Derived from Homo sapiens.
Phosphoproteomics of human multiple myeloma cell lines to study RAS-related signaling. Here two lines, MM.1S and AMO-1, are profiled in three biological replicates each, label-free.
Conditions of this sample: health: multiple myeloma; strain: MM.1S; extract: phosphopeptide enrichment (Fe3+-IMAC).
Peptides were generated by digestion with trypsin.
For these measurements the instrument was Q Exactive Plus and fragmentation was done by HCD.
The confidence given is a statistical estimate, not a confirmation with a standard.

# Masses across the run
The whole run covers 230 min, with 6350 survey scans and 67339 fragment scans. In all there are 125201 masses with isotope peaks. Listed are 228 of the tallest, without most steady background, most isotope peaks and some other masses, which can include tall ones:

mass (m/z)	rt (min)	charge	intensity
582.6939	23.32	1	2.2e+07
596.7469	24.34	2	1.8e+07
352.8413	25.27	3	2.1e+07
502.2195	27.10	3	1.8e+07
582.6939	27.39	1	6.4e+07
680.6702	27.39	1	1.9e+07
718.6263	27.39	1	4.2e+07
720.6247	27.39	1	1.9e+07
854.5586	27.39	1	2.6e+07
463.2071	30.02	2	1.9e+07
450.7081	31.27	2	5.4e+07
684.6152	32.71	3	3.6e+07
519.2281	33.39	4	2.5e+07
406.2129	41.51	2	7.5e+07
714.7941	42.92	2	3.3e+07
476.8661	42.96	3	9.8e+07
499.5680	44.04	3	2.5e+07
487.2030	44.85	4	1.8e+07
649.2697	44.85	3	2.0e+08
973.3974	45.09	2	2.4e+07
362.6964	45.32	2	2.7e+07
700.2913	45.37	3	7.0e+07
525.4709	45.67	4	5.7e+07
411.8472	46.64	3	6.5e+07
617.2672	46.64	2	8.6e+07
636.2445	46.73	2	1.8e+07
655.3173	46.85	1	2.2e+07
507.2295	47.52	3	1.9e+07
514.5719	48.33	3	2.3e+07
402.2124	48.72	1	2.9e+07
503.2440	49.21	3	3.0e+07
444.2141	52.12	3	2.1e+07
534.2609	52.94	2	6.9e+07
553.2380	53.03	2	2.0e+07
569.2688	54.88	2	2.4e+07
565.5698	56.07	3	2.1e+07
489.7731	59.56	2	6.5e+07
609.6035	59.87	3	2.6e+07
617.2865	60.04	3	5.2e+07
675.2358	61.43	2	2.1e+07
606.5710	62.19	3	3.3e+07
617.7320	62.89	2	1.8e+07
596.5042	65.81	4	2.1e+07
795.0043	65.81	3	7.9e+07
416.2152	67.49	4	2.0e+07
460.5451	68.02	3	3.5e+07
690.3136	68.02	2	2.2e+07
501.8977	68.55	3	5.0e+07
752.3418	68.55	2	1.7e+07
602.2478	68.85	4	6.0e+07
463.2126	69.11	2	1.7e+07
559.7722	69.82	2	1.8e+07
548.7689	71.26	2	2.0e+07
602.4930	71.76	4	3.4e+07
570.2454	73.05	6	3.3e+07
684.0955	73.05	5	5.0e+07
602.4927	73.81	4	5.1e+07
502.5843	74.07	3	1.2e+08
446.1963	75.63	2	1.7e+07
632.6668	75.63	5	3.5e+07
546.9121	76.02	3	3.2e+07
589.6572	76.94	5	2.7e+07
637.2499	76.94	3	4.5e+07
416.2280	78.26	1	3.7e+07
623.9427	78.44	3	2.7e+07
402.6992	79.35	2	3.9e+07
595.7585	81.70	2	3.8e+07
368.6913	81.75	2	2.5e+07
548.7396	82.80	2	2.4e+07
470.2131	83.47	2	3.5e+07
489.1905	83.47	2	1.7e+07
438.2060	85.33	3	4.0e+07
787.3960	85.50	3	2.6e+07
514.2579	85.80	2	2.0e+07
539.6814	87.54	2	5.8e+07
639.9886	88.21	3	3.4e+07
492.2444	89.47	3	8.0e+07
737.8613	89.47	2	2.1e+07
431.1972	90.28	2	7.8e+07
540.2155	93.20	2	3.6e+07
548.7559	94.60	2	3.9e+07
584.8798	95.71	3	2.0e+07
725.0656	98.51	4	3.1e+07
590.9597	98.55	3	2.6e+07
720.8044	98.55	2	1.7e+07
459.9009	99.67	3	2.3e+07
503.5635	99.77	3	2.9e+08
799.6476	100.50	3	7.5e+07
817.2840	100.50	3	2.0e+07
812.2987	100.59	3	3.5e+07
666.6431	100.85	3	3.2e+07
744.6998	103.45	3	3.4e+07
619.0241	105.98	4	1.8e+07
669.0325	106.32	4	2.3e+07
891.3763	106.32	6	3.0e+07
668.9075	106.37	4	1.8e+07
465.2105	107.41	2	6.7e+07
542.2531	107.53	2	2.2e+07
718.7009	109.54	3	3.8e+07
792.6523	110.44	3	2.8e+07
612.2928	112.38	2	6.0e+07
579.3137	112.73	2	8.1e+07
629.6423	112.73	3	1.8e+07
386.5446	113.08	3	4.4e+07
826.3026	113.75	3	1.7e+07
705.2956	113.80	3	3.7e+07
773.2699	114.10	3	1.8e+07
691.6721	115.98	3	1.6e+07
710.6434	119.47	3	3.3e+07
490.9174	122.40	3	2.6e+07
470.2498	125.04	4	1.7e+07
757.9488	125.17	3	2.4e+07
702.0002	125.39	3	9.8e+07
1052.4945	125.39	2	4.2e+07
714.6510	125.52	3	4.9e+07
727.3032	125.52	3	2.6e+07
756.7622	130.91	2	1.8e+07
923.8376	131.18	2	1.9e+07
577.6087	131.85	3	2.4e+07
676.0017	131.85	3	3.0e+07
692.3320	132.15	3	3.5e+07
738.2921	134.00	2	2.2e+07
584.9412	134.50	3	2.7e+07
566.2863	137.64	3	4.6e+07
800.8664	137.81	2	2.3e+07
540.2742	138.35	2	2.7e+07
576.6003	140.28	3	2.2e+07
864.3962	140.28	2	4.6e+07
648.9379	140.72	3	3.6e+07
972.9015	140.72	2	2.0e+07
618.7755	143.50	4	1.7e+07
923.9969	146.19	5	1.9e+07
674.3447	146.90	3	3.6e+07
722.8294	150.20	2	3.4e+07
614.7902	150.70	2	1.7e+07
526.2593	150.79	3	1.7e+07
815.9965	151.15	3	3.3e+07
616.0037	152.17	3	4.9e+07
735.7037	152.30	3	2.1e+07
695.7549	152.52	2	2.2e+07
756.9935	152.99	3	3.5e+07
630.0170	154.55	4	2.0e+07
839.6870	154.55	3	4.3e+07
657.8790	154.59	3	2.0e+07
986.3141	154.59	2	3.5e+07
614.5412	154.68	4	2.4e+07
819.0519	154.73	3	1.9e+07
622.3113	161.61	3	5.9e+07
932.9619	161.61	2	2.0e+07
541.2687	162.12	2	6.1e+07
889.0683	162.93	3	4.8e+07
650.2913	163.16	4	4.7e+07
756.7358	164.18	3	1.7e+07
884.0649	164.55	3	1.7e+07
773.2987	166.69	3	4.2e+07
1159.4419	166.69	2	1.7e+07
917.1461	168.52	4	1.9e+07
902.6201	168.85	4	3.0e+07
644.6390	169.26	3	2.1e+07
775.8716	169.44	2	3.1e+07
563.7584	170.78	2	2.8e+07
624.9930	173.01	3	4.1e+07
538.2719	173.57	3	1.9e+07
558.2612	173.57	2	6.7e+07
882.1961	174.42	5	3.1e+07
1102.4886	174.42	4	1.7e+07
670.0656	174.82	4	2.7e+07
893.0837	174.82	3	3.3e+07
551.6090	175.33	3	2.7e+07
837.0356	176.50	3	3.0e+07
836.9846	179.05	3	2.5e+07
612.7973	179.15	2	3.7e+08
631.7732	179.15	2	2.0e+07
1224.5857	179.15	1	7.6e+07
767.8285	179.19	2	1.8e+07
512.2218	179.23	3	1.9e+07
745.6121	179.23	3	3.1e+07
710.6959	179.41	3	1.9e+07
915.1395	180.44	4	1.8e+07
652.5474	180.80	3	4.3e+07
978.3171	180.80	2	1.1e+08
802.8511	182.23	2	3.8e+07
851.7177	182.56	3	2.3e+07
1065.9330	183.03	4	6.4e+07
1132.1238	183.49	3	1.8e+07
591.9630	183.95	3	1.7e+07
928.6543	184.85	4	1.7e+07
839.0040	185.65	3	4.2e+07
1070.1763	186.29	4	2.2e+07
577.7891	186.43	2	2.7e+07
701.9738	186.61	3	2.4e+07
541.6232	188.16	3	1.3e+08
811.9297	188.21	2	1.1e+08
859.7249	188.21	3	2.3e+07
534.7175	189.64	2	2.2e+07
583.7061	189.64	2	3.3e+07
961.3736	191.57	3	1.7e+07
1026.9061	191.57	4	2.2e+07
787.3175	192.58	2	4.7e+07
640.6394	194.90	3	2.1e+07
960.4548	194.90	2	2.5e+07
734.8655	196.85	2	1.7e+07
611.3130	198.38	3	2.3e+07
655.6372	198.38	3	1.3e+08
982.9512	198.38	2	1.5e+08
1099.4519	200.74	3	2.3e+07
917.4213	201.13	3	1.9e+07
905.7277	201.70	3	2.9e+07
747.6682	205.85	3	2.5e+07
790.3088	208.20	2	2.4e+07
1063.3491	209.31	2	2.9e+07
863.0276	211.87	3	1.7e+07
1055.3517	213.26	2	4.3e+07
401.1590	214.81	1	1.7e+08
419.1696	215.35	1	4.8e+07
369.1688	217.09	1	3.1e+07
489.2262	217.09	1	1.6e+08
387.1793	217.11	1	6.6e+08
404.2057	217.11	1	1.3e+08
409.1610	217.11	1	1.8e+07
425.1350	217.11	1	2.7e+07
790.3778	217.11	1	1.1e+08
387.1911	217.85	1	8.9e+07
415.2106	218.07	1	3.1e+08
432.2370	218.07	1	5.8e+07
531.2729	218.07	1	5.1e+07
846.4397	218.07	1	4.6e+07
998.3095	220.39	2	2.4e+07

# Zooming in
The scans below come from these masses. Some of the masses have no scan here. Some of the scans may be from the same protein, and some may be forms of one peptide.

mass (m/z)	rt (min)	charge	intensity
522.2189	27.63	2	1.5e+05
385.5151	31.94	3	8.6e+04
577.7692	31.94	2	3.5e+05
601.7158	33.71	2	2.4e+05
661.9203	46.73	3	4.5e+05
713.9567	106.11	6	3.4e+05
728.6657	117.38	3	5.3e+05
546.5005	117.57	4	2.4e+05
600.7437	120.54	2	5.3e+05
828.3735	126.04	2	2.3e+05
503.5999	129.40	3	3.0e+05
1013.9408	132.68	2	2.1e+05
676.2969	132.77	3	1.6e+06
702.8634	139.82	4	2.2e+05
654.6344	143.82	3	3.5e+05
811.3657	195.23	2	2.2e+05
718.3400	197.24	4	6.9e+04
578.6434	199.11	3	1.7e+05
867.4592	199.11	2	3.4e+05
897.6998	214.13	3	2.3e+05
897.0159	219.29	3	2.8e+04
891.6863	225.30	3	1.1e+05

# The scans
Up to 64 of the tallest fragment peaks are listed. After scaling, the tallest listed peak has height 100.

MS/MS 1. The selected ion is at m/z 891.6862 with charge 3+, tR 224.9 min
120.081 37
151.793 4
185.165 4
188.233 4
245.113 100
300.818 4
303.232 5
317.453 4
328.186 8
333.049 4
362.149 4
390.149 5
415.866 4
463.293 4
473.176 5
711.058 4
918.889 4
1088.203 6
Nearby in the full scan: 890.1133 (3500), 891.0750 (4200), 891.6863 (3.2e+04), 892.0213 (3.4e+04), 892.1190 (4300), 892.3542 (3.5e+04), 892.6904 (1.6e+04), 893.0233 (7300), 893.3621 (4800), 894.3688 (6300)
Annotation:
245.113  y_2 +PE
390.149  b_3 +(-17.03)-QMF
362.149  a_3
328.186  int DLV
120.081  imm(F)
Proposed peptide: (-17.03)-QMFSDAGS(+79.97)GDDALDGDDDLVIDIPE (confidence 0.35) or (-17.03)-QMFS(+79.97)DAGSGDDALDGDDDLVIDIPE (confidence 0.25)
Too few site-determining ions to place the modification firmly.
Protein: INO80 complex subunit E (INO80E, Q8NBZ0), if the peptide is right

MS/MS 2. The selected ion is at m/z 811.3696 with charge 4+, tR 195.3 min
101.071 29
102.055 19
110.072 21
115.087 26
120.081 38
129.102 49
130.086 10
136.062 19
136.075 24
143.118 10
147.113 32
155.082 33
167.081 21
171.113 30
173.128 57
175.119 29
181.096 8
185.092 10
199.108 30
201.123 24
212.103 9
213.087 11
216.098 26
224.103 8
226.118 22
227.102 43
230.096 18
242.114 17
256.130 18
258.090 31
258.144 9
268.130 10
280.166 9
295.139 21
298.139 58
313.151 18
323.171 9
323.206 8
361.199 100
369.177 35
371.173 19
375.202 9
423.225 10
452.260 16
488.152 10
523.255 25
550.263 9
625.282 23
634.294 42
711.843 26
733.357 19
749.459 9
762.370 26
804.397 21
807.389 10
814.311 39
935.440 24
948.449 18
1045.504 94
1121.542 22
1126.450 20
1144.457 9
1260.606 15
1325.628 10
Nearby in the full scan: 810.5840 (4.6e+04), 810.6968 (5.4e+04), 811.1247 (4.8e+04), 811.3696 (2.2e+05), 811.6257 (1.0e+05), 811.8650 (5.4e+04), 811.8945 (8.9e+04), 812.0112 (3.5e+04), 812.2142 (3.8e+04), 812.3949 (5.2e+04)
Annotation:
175.119  y_1 +R
361.199  y_2 +W
634.294  y_5 +ASD
733.357  y_6 +V
804.397  y_7 +A
948.449  y_9 +GS
1045.504  y_10 +P
523.255  y_10++
1260.606  y_12 +SQ
199.108  b_2 +TP
1144.457  b_11
181.096  b_2-H2O
550.263  b_6-H3PO4
814.311  b_8-H2O
1126.450  b_11-H2O
171.113  a_2
216.098  int GSA
224.103  int PGS-H2O
242.114  int PGS
258.144  int AVS
295.139  int PNT-H2O
298.139  int PEA
313.151  int PNT
323.171  int PQP
369.177  int PEAA
371.173  int PC(+57.02)L
101.071  imm(Q)
102.055  imm(E)
Proposed peptide: TPQPGS(+79.97)PSPNTPC(+57.02)LPEAAVSQPGSAVASDWR picked at isotope +1 (confidence 0.50) or TPQPGSPS(+79.97)PNTPC(+57.02)LPEAAVSQPGSAVASDWR picked at isotope +1 (confidence 0.25) or T(+79.97)PQPGSPSPNTPC(+57.02)LPEAAVSQPGSAVASDWR picked at isotope +1 (confidence 0.05)
Too few site-determining ions to place the modification firmly.
Protein: Telomere length regulation protein TEL2 homolog (TELO2, Q9Y4R8), if the peptide is right

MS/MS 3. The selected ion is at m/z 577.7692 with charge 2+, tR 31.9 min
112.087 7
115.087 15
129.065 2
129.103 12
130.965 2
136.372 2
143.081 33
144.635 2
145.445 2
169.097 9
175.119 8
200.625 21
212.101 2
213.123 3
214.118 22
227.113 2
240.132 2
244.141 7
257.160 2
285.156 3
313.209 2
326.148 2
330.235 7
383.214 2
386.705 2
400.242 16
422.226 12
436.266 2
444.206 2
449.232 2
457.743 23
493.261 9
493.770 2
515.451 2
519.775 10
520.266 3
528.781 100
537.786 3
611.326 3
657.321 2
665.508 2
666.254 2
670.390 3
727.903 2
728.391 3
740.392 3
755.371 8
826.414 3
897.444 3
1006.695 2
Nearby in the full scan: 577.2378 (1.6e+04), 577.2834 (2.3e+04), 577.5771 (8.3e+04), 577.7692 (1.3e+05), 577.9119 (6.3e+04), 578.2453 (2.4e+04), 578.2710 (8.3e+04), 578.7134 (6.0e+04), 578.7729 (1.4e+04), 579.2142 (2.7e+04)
Annotation:
175.119  y_1 +R
143.081  b_2 +AA
214.118  b_3 +A
285.156  b_4 +A
657.321  b_8
244.141  y_2-H3PO4
400.242  y_3-H3PO4
386.705  y_7-H3PO4++
422.226  y_8-H3PO4++
457.743  y_9-H3PO4++
493.261  y_10-H3PO4++
115.087  a_2
257.160  a_4
528.781  p-H3PO4++
129.065  int AG
112.087  imm(R-NH3)
Proposed peptide: AAAAGSLDRS(+79.97)R (confidence 0.99)
Protein: Inner nuclear membrane protein Man1 (LEMD3, Q9Y2U8)

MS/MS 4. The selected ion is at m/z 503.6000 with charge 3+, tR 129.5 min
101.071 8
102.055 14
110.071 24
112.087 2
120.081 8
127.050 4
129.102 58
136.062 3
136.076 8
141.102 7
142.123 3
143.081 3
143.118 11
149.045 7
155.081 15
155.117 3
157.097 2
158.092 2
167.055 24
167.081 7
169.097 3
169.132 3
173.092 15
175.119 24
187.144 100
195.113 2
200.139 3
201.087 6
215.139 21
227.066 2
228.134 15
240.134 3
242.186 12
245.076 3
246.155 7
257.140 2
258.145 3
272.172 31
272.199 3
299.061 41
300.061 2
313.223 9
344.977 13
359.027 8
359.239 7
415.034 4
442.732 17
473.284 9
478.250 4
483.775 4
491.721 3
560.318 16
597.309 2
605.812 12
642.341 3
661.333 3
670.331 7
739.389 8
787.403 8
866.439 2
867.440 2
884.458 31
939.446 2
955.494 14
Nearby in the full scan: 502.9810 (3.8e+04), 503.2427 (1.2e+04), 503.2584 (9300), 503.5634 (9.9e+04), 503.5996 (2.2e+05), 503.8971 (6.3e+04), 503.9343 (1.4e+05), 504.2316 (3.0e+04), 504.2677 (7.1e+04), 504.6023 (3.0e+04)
Annotation:
175.119  y_1 +R
246.155  y_2 +A
359.239  y_3 +L
473.284  y_4 +N
560.318  y_5 +S
491.721  y_9++
215.139  b_2 +TL
158.092  y_1-NH3
787.403  y_8-H3PO4
884.458  y_9-H3PO4
442.732  y_9-H3PO4++
955.494  y_10-H3PO4
478.250  y_10-H3PO4++
187.144  a_2
313.223  int LKA
112.087  imm(R-NH3)
Proposed peptide: TLLKAPGS(+79.97)TSNLAR (confidence 0.75) or TLLKAPGST(+79.97)SNLAR (confidence 0.20)
Too few site-determining ions to place the modification firmly.
Protein: G2 and S phase-expressed protein 1 (GTSE1, Q9NYZ3)

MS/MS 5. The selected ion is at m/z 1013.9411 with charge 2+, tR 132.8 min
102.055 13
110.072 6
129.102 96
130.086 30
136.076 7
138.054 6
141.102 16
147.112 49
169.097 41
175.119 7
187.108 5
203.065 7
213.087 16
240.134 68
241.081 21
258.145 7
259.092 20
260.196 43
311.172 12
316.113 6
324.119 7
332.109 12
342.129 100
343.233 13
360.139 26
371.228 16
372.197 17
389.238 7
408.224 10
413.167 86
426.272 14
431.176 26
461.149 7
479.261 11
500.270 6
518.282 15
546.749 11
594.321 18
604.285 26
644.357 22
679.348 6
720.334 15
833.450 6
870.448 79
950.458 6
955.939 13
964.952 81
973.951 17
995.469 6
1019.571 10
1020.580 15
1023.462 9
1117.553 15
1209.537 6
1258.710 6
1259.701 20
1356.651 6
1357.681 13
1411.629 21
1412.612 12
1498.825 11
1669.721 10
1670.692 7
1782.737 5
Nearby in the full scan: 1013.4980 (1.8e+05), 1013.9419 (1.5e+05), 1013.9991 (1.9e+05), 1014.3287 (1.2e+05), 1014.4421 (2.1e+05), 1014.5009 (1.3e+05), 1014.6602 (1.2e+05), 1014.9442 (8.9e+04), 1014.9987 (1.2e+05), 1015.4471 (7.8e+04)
Annotation:
147.112  y_1 +K
260.196  y_2 +L
389.238  y_3 +E
518.282  y_4 +E
720.334  y_6 +SD
372.197  b_3 +SQR
129.102  y_1-H2O
130.086  y_1-NH3
371.228  y_3-H2O
500.270  y_4-H2O
604.285  b_5-H3PO4
1023.462  b_10-H3PO4
1411.629  b_14-H3PO4
964.952  p-H3PO4++
240.134  int ASV-H2O
258.145  int ASV
332.109  int SDE
431.176  int VSDE
461.149  int SDEE
102.055  imm(E)
136.076  imm(Y)
Proposed peptide: SQRYS(+79.97)GAYGASVSDEELK (confidence 0.65) or S(+79.97)QRYSGAYGASVSDEELK (confidence 0.15) or SQRYSGAYGAS(+79.97)VSDEELK (confidence 0.10)
Too few site-determining ions to place the modification firmly.
Protein: MICOS complex subunit MIC19 (CHCHD3, Q9NX63)

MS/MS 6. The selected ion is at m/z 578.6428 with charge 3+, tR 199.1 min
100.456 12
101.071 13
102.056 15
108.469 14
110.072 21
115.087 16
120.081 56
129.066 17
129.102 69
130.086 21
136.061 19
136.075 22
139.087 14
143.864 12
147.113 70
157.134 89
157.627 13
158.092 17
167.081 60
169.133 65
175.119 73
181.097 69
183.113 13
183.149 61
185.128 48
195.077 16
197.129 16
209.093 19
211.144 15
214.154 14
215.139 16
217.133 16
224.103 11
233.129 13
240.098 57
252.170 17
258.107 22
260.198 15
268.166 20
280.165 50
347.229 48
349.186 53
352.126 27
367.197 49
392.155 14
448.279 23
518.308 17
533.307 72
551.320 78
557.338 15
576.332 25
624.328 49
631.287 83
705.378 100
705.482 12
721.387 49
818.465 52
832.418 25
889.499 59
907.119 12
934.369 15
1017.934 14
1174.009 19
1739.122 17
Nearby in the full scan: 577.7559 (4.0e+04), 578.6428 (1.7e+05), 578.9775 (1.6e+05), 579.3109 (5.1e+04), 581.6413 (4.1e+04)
Annotation:
147.113  y_1 +K
260.198  y_2 +L
347.229  y_3 +S
448.279  y_4 +T
576.332  y_5 +Q
705.378  y_6 +E
818.465  y_7 +I
889.499  y_8 +A
185.128  b_2 +AL
352.126  b_3 +S(+79.97)
129.102  y_1-H2O
130.086  y_1-NH3
551.320  b_6-H3PO4
631.287  b_6-H2O
157.134  a_2
268.166  int PVA
101.071  imm(Q)
102.056  imm(E)
Proposed peptide: ALS(+79.97)PLSPVAIEQTSLK (confidence 0.85) or ALSPLS(+79.97)PVAIEQTSLK (confidence 0.15)
Too few site-determining ions to place the modification firmly.
Protein: Zinc finger protein 521 (ZNF521, Q96K83)

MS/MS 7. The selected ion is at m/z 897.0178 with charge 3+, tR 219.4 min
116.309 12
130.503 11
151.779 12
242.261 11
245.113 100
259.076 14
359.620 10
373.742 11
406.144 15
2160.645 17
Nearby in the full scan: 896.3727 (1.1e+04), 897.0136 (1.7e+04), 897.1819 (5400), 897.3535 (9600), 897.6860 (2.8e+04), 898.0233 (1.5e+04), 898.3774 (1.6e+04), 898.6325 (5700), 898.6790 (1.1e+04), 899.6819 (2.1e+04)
Annotation:
245.113  y_2 +PE
259.076  b_2 +(-17.03)-QM(+15.99)
406.144  b_3 +F
Proposed peptide: (-17.03)-QM(+15.99)FSDAGS(+79.97)GDDALDGDDDLVIDIPE (confidence 0.30) or (-17.03)-QM(+15.99)FS(+79.97)DAGSGDDALDGDDDLVIDIPE (confidence 0.30)
Too few site-determining ions to place the modification firmly.
Protein: INO80 complex subunit E (INO80E, Q8NBZ0), if the peptide is right

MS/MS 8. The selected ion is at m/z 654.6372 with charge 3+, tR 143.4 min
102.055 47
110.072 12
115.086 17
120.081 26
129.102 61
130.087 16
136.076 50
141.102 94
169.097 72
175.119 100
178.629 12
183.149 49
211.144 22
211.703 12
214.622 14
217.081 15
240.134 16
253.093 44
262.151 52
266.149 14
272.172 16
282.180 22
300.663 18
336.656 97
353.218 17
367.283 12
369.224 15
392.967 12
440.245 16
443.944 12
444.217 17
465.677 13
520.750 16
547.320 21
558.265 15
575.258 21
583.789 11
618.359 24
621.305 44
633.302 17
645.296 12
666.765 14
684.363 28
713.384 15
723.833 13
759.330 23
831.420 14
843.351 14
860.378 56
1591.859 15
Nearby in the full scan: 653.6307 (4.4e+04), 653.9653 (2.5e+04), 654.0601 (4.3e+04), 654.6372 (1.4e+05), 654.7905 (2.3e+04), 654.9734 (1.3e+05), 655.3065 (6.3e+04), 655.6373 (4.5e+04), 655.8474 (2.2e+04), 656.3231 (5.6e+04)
Annotation:
175.119  y_1 +R
169.097  b_2 +AP
266.149  b_3 +P
547.320  b_6 +APL
618.359  b_7 +A
444.217  y_4-H3PO4
558.265  y_5-H3PO4
645.296  y_6-H3PO4
759.330  y_7-H3PO4
860.378  y_8-H3PO4
141.102  a_2
282.180  int APL
353.218  int APLA
102.055  imm(E)
Proposed peptide: APPAPLAASEVTNSNS(+79.97)AER (confidence 0.95)
Protein: Inner nuclear membrane protein Man1 (LEMD3, Q9Y2U8)

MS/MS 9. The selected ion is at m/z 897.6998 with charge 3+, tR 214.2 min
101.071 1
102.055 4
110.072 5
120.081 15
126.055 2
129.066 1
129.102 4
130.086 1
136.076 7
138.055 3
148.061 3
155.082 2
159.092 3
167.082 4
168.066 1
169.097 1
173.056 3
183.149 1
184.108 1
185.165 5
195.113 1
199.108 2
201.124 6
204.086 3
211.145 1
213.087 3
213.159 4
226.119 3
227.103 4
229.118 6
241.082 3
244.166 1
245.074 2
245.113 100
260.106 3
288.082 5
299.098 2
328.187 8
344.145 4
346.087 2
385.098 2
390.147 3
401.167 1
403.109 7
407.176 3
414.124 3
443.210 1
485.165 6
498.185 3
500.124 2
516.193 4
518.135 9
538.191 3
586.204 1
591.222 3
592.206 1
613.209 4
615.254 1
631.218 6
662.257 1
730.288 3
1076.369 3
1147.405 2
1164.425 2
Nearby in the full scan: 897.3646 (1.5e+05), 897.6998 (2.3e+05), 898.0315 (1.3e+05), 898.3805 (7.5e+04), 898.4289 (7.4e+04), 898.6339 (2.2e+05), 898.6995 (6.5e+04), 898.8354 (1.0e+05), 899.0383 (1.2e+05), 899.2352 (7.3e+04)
Annotation:
148.061  y_1 +E
245.113  y_2 +P
260.106  b_2 +QM
407.176  b_3 +F
227.103  y_2-H2O
390.147  b_3-NH3
591.222  b_5-H2O
592.206  b_5-NH3
662.257  b_6-H2O
1164.425  b_12-H3PO4
101.071  a_1
129.066  int AG
173.056  int GD
183.149  int IP-CO
185.165  int LV-CO
201.124  int LD-CO
211.145  int IP
213.159  int LV
229.118  int LD
288.082  int GDD
328.187  int DLV
344.145  int DDL
346.087  int DDD
401.167  int LDGD
403.109  int DGDD
102.055  imm(E)
120.081  imm(F)
Proposed peptide: QMFSDAGS(+79.97)GDDALDGDDDLVIDIPE picked at isotope +1 (confidence 0.50) or QMFS(+79.97)DAGSGDDALDGDDDLVIDIPE picked at isotope +1 (confidence 0.10)
Too few site-determining ions to place the modification firmly.
Protein: INO80 complex subunit E (INO80E, Q8NBZ0), if the peptide is right

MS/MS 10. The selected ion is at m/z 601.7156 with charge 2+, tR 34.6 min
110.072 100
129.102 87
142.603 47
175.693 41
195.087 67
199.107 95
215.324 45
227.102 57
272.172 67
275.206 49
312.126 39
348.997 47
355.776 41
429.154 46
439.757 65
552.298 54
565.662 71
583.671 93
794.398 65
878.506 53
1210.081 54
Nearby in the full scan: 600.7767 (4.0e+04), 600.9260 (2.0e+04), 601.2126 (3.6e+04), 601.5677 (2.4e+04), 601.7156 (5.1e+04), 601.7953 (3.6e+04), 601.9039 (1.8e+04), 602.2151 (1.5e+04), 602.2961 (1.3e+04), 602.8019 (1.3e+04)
Annotation:
272.172  y_2 +PR
195.087  b_2 +HG
110.072  imm(H)
Proposed peptide: HGS(+79.97)SDISS(+79.97)PR (confidence 0.25) or HGSS(+79.97)DISS(+79.97)PR (confidence 0.20) or HGSSDIS(+79.97)S(+79.97)PR (confidence 0.05) or HGS(+79.97)S(+79.97)DISSPR (confidence 0.05)
Too few site-determining ions to place the modification firmly.
Protein: BUD13 homolog (BUD13, Q9BRD0), if the peptide is right

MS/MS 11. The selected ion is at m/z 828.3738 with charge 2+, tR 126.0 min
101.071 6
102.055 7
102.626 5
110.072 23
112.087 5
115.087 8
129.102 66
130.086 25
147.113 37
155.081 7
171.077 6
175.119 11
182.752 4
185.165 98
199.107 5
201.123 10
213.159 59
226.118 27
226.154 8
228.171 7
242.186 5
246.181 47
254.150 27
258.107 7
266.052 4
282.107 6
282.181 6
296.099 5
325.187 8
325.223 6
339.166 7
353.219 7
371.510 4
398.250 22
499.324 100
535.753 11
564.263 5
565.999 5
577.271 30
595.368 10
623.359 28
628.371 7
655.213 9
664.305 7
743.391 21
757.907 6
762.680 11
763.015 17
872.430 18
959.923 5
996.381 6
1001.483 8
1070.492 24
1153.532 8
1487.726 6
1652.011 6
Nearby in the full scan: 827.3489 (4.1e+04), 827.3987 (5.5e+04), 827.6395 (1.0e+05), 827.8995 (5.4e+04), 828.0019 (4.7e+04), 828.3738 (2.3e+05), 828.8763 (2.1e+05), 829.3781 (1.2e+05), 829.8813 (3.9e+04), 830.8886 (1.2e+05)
Annotation:
147.113  y_1 +K
246.181  y_2 +V
499.324  y_5 +PGV
628.371  y_6 +E
743.391  y_7 +D
872.430  y_8 +E
1001.483  y_9 +E
213.159  b_2 +VL
129.102  y_1-H2O
130.086  y_1-NH3
228.171  y_2-H2O
1070.492  y_10-H3PO4
535.753  y_10-H3PO4++
282.181  b_3-H2O
185.165  a_2
155.081  int PG
201.123  int LS
254.150  int PGV
353.219  int PGVV
102.055  imm(E)
Proposed peptide: VLSSTS(+79.97)EEDEPGVVK (confidence 0.90)
Protein: Nuclear receptor coactivator 7 (NCOA7, Q8NI08)

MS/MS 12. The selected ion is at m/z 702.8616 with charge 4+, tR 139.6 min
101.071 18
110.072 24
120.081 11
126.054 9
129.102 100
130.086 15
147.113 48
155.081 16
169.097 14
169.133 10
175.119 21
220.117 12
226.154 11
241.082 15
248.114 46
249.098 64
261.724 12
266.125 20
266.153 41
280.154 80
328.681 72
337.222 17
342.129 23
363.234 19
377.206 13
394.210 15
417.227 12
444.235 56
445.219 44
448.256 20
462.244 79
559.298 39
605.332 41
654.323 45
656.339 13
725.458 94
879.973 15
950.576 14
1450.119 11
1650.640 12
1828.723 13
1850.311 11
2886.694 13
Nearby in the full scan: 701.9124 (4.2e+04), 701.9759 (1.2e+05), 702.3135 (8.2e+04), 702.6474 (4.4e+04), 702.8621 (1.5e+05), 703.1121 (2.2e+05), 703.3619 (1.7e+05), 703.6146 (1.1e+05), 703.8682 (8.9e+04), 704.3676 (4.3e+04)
Annotation:
147.113  y_1 +K
725.458  y_7
363.234  y_7++
950.576  y_10 +PGA
266.125  b_2 +QH
462.244  b_4 +PV
559.298  b_5 +P
280.154  b_5++
328.681  b_6++ +P
377.206  b_7++ +P
129.102  y_1-H2O
130.086  y_1-NH3
879.973  y_17-H3PO4++
248.114  b_2-H2O
249.098  b_2-NH3
444.235  b_4-H2O
445.219  b_4-NH3
101.071  a_1
155.081  int PG
169.097  int PA
394.210  int PPAQ
110.072  imm(H)
Proposed peptide: QHPVPPPAQNQNQVRS(+79.97)PGAPGPLTLK (confidence 0.90)
Protein: Zyxin (ZYX, Q15942)

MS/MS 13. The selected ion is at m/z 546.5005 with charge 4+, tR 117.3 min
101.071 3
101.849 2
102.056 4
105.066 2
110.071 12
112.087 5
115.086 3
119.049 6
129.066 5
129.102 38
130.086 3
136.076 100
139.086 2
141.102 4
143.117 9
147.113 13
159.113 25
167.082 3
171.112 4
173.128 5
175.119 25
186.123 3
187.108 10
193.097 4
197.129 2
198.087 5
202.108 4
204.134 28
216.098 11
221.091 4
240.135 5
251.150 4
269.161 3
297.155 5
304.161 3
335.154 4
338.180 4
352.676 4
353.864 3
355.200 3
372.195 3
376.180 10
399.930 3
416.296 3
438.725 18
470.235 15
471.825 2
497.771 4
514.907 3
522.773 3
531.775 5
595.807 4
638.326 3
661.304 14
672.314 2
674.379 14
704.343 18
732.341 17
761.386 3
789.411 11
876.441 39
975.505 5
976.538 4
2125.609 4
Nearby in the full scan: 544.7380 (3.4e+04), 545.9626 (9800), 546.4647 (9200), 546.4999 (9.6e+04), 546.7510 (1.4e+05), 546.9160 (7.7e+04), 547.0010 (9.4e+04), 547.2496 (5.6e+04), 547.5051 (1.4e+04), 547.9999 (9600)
Annotation:
175.119  y_1 +R
416.296  y_3 +LK
674.379  y_5 +EE
789.411  y_6 +D
876.441  y_7 +S
438.725  y_7++
975.505  y_8 +V
531.775  y_9++ +S
595.807  y_11++ +GA
216.098  b_2 +SQ
372.195  b_3 +R
522.773  y_9-H2O++
704.343  y_13-NH3++
198.087  b_2-H2O
661.304  b_6-H3PO4
732.341  b_7-H3PO4
129.066  int GA
159.113  int SV-CO
187.108  int SV
193.097  int YG-CO
221.091  int YG
101.071  imm(Q)
102.056  imm(E)
112.087  imm(R-NH3)
136.076  imm(Y)
Proposed peptide: SQRYS(+79.97)GAYGASVSDEELKR (confidence 0.95)
Protein: MICOS complex subunit MIC19 (CHCHD3, Q9NX63)

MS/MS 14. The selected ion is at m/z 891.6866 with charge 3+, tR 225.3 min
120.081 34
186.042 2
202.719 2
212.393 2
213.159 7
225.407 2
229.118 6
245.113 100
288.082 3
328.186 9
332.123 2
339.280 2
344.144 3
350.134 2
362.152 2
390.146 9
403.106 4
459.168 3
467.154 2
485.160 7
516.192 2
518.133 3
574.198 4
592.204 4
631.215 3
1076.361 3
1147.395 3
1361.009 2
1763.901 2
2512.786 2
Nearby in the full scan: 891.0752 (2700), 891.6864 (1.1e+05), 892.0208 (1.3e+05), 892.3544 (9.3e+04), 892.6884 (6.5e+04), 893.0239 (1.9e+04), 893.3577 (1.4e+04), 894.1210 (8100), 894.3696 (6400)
Annotation:
245.113  y_2 +PE
390.146  b_3 +(-17.03)-QMF
592.204  b_5 +SD
459.168  b_4-H2O
574.198  b_5-H2O
1076.361  b_11-H3PO4
1147.395  b_12-H3PO4
362.152  a_3
213.159  int LV
229.118  int LD
288.082  int GDD
328.186  int DLV
332.123  int FSD-H2O
344.144  int DDL
350.134  int FSD
403.106  int DGDD
120.081  imm(F)
Proposed peptide: (-17.03)-QMFSDAGS(+79.97)GDDALDGDDDLVIDIPE (confidence 0.45) or (-17.03)-QMFS(+79.97)DAGSGDDALDGDDDLVIDIPE (confidence 0.10)
Too few site-determining ions to place the modification firmly.
Protein: INO80 complex subunit E (INO80E, Q8NBZ0), if the peptide is right

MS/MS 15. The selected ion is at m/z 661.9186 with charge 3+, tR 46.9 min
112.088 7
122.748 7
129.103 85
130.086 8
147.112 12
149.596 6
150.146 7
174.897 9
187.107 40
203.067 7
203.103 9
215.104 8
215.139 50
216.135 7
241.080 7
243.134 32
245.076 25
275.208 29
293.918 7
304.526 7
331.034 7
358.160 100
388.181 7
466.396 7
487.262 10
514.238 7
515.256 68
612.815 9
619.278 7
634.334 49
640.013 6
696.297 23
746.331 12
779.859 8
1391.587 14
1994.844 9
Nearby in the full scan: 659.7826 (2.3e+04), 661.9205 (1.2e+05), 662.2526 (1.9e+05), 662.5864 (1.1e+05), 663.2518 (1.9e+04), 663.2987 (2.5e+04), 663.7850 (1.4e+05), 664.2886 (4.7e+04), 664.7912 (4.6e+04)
Annotation: no ion series assigned
Proposed peptide: unidentified

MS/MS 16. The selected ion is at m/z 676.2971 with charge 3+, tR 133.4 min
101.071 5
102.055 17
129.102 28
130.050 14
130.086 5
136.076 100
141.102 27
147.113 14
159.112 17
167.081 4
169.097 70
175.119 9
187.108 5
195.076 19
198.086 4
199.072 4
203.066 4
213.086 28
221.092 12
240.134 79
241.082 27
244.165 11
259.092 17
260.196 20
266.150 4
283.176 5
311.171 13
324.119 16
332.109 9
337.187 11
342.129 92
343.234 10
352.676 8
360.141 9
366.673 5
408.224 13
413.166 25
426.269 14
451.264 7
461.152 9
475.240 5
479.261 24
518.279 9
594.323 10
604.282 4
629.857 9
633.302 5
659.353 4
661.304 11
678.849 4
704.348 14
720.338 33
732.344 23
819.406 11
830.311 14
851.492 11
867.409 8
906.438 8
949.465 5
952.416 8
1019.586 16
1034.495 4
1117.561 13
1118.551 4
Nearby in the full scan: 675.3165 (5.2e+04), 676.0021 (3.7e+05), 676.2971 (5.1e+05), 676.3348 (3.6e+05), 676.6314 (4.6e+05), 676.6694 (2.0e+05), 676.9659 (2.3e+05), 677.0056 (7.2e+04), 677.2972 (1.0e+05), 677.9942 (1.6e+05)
Compared with scan 13, this peptide measures about 156.10 Da lighter. Shifted by that mass: scan 13's y_3 to 260.196 (y_2 here), y_5 to 518.279 (y_4 here), y_6 to 633.302 (y_5 here), y_7 to 720.338 (y_6 here), y_8 to 819.406 (y_7 here).
Annotation:
147.113  y_1 +K
260.196  y_2 +L
518.279  y_4 +EE
633.302  y_5 +D
720.338  y_6 +S
819.406  y_7 +V
906.438  y_8 +S
1034.495  y_10 +GA
830.311  b_7
129.102  y_1-H2O
130.086  y_1-NH3
198.086  b_2-H2O
199.072  b_2-NH3
604.282  b_5-H3PO4
661.304  b_6-H3PO4
732.344  b_7-H3PO4
366.673  b_7-H3PO4++
952.416  b_9-H3PO4
332.109  int SDE
461.152  int SDEE
101.071  imm(Q)
102.055  imm(E)
136.076  imm(Y)
Proposed peptide: SQRYS(+79.97)GAYGASVSDEELK (confidence 0.70) or S(+79.97)QRYSGAYGASVSDEELK (confidence 0.30)
Too few site-determining ions to place the modification firmly.
Protein: MICOS complex subunit MIC19 (CHCHD3, Q9NX63)

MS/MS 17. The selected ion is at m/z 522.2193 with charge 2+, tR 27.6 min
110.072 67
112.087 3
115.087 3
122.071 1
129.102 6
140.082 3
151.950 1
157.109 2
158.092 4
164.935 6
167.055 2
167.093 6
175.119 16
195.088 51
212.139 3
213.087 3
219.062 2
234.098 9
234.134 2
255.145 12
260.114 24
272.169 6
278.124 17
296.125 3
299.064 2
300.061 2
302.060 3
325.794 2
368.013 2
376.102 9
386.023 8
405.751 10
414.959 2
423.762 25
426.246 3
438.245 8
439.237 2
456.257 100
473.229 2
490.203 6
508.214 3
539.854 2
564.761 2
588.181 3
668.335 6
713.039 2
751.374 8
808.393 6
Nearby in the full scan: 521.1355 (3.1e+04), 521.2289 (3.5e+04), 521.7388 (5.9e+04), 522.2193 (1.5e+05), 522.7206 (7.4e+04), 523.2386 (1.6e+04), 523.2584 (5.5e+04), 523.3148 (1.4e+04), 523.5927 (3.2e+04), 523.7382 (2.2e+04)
Annotation:
175.119  y_1 +R
272.169  y_2 +P
456.257  y_4 +PS
668.335  y_6 +PD
195.088  b_2 +HG
376.102  b_3 +T(+79.97)
588.181  b_5 +PD
157.109  y_1-H2O
158.092  y_1-NH3
255.145  y_2-NH3
438.245  y_4-H2O
751.374  y_7-H3PO4
808.393  y_8-H3PO4
278.124  b_3-H3PO4
490.203  b_5-H3PO4
167.093  a_2
473.229  p-H3PO4++
213.087  int PD
110.072  imm(H)
112.087  imm(R-NH3)
Proposed peptide: HGT(+79.97)PDPSPR (confidence 0.99)
Protein: BUD13 homolog (BUD13, Q9BRD0)

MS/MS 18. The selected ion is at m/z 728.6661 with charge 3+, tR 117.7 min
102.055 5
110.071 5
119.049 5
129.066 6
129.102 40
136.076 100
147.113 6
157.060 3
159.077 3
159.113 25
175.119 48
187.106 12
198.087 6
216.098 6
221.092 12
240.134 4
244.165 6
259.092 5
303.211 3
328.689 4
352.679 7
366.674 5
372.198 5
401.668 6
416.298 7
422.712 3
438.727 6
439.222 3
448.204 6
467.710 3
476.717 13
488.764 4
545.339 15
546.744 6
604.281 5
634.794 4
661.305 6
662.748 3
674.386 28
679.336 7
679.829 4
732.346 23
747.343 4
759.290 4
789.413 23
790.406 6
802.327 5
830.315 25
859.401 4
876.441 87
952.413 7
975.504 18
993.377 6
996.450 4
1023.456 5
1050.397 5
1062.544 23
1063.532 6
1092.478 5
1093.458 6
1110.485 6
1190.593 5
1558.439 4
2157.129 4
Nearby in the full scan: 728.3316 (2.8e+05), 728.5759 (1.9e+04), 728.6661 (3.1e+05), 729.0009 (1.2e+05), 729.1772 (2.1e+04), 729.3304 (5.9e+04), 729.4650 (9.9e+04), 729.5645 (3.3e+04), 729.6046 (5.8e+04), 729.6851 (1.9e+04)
Annotation:
175.119  y_1 +R
303.211  y_2 +K
416.298  y_3 +L
545.339  y_4 +E
674.386  y_5 +E
789.413  y_6 +D
876.441  y_7 +S
438.727  y_7++
975.504  y_8 +V
1062.544  y_9 +S
1190.593  y_11 +GA
216.098  b_2 +SQ
372.198  b_3 +R
759.290  b_6 +YS(+79.97)G
830.315  b_7 +A
993.377  b_8 +Y
1050.397  b_9 +G
328.689  y_5-H2O++
859.401  y_7-NH3
198.087  b_2-H2O
604.281  b_5-H3PO4
661.305  b_6-H3PO4
732.346  b_7-H3PO4
366.674  b_7-H3PO4++
448.204  b_8-H3PO4++
952.413  b_9-H3PO4
476.717  b_9-H3PO4++
1023.456  b_10-H3PO4
1110.485  b_11-H3PO4
802.327  a_7
129.066  int GA
159.077  int AS
159.113  int SV-CO
187.106  int SV
221.092  int YG
259.092  int EE
102.055  imm(E)
136.076  imm(Y)
Proposed peptide: SQRYS(+79.97)GAYGASVSDEELKR picked at isotope +1 (confidence 0.98)
Protein: MICOS complex subunit MIC19 (CHCHD3, Q9NX63)

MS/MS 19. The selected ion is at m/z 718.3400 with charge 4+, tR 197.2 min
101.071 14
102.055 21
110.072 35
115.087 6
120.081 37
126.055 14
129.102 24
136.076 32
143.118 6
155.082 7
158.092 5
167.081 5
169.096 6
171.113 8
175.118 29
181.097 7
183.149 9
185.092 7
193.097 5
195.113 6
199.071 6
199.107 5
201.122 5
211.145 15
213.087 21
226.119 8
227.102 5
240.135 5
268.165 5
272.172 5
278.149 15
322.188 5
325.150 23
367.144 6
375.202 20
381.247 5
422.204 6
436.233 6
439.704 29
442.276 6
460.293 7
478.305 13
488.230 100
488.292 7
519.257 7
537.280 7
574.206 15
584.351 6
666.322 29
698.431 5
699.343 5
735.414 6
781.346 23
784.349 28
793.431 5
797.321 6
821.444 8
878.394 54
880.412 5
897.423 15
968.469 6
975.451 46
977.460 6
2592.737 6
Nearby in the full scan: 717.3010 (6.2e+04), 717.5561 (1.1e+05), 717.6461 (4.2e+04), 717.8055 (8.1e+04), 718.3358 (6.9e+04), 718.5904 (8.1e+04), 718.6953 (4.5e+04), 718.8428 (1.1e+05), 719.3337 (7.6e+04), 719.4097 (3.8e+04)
Annotation:
175.118  y_1 +R
436.233  y_4 +FGG
537.280  y_5 +T
666.322  y_6 +E
781.346  y_7 +D
878.394  y_8 +P
439.704  y_8++
975.451  y_9 +P
488.230  y_9++
574.206  b_6
784.349  b_8 +PI
897.423  b_9 +L
968.469  b_10 +A
158.092  y_1-NH3
325.150  y_6-NH3++
880.412  b_9-NH3
101.071  a_2
167.081  int PS-H2O
169.096  int AP
171.113  int PT-CO
181.097  int PT-H2O
183.149  int PI-CO
185.092  int PS
195.113  int PP
199.107  int PT
211.145  int PI
213.087  int DP
102.055  imm(E)
120.081  imm(F)
Proposed peptide: AGSNEDPILAPSGT(+79.97)PPPTIPPDETFGGR (confidence 0.60) or AGSNEDPILAPS(+79.97)GTPPPTIPPDETFGGR (confidence 0.25)
Too few site-determining ions to place the modification firmly.
Protein: Proline-, glutamic acid- and leucine-rich protein 1 (PELP1, Q8IZL8)

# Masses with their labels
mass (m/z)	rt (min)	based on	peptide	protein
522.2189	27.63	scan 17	HGT(+79.97)PDPSPR	BUD13
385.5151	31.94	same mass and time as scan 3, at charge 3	AAAAGSLDRS(+79.97)R	LEMD3
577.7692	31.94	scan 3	AAAAGSLDRS(+79.97)R	LEMD3
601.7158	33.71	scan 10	HGS(+79.97)SDISS(+79.97)PR (only a guess)	BUD13, if the peptide is right
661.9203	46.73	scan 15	unassigned	-
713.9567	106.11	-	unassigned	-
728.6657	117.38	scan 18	SQRYS(+79.97)GAYGASVSDEELKR picked at isotope +1	CHCHD3
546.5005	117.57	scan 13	SQRYS(+79.97)GAYGASVSDEELKR	CHCHD3
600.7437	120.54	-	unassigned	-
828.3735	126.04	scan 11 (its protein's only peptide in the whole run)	VLSSTS(+79.97)EEDEPGVVK	NCOA7 (rests on one peptide)
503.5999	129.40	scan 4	TLLKAPGS(+79.97)TSNLAR (site uncertain)	GTSE1
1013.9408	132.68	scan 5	SQRYS(+79.97)GAYGASVSDEELK (site uncertain)	CHCHD3
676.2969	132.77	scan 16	SQRYS(+79.97)GAYGASVSDEELK (site uncertain)	CHCHD3
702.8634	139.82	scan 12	QHPVPPPAQNQNQVRS(+79.97)PGAPGPLTLK	ZYX
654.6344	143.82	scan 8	APPAPLAASEVTNSNS(+79.97)AER	LEMD3
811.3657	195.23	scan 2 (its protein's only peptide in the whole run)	TPQPGS(+79.97)PSPNTPC(+57.02)LPEAAVSQPGSAVASDWR picked at isotope +1 (only a guess)	TELO2, if the peptide is right (rests on one peptide)
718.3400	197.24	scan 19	AGSNEDPILAPSGT(+79.97)PPPTIPPDETFGGR (site uncertain)	PELP1
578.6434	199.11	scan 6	ALS(+79.97)PLSPVAIEQTSLK (site uncertain)	ZNF521
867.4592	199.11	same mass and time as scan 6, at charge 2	ALS(+79.97)PLSPVAIEQTSLK (site uncertain)	ZNF521
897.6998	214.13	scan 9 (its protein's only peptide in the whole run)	QMFSDAGS(+79.97)GDDALDGDDDLVIDIPE picked at isotope +1 (uncertain)	INO80E, if the peptide is right (rests on one peptide)
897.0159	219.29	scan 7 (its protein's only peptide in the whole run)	(-17.03)-QM(+15.99)FSDAGS(+79.97)GDDALDGDDDLVIDIPE (only a guess)	INO80E, if the peptide is right (rests on one peptide)
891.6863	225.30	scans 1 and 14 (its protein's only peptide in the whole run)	(-17.03)-QMFSDAGS(+79.97)GDDALDGDDDLVIDIPE (only a guess)	INO80E, if the peptide is right (rests on one peptide)

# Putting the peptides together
- Scans 3 and 8: 2 peptides of Inner nuclear membrane protein Man1 (LEMD3, Q9Y2U8). These scans cover residues 172-190 and 322-332 of its 911 residues.
- Scans 5, 13, 16 and 18: 2 peptides of MICOS complex subunit MIC19 (CHCHD3, Q9NX63). These scans cover residues 46-64 of its 227 residues.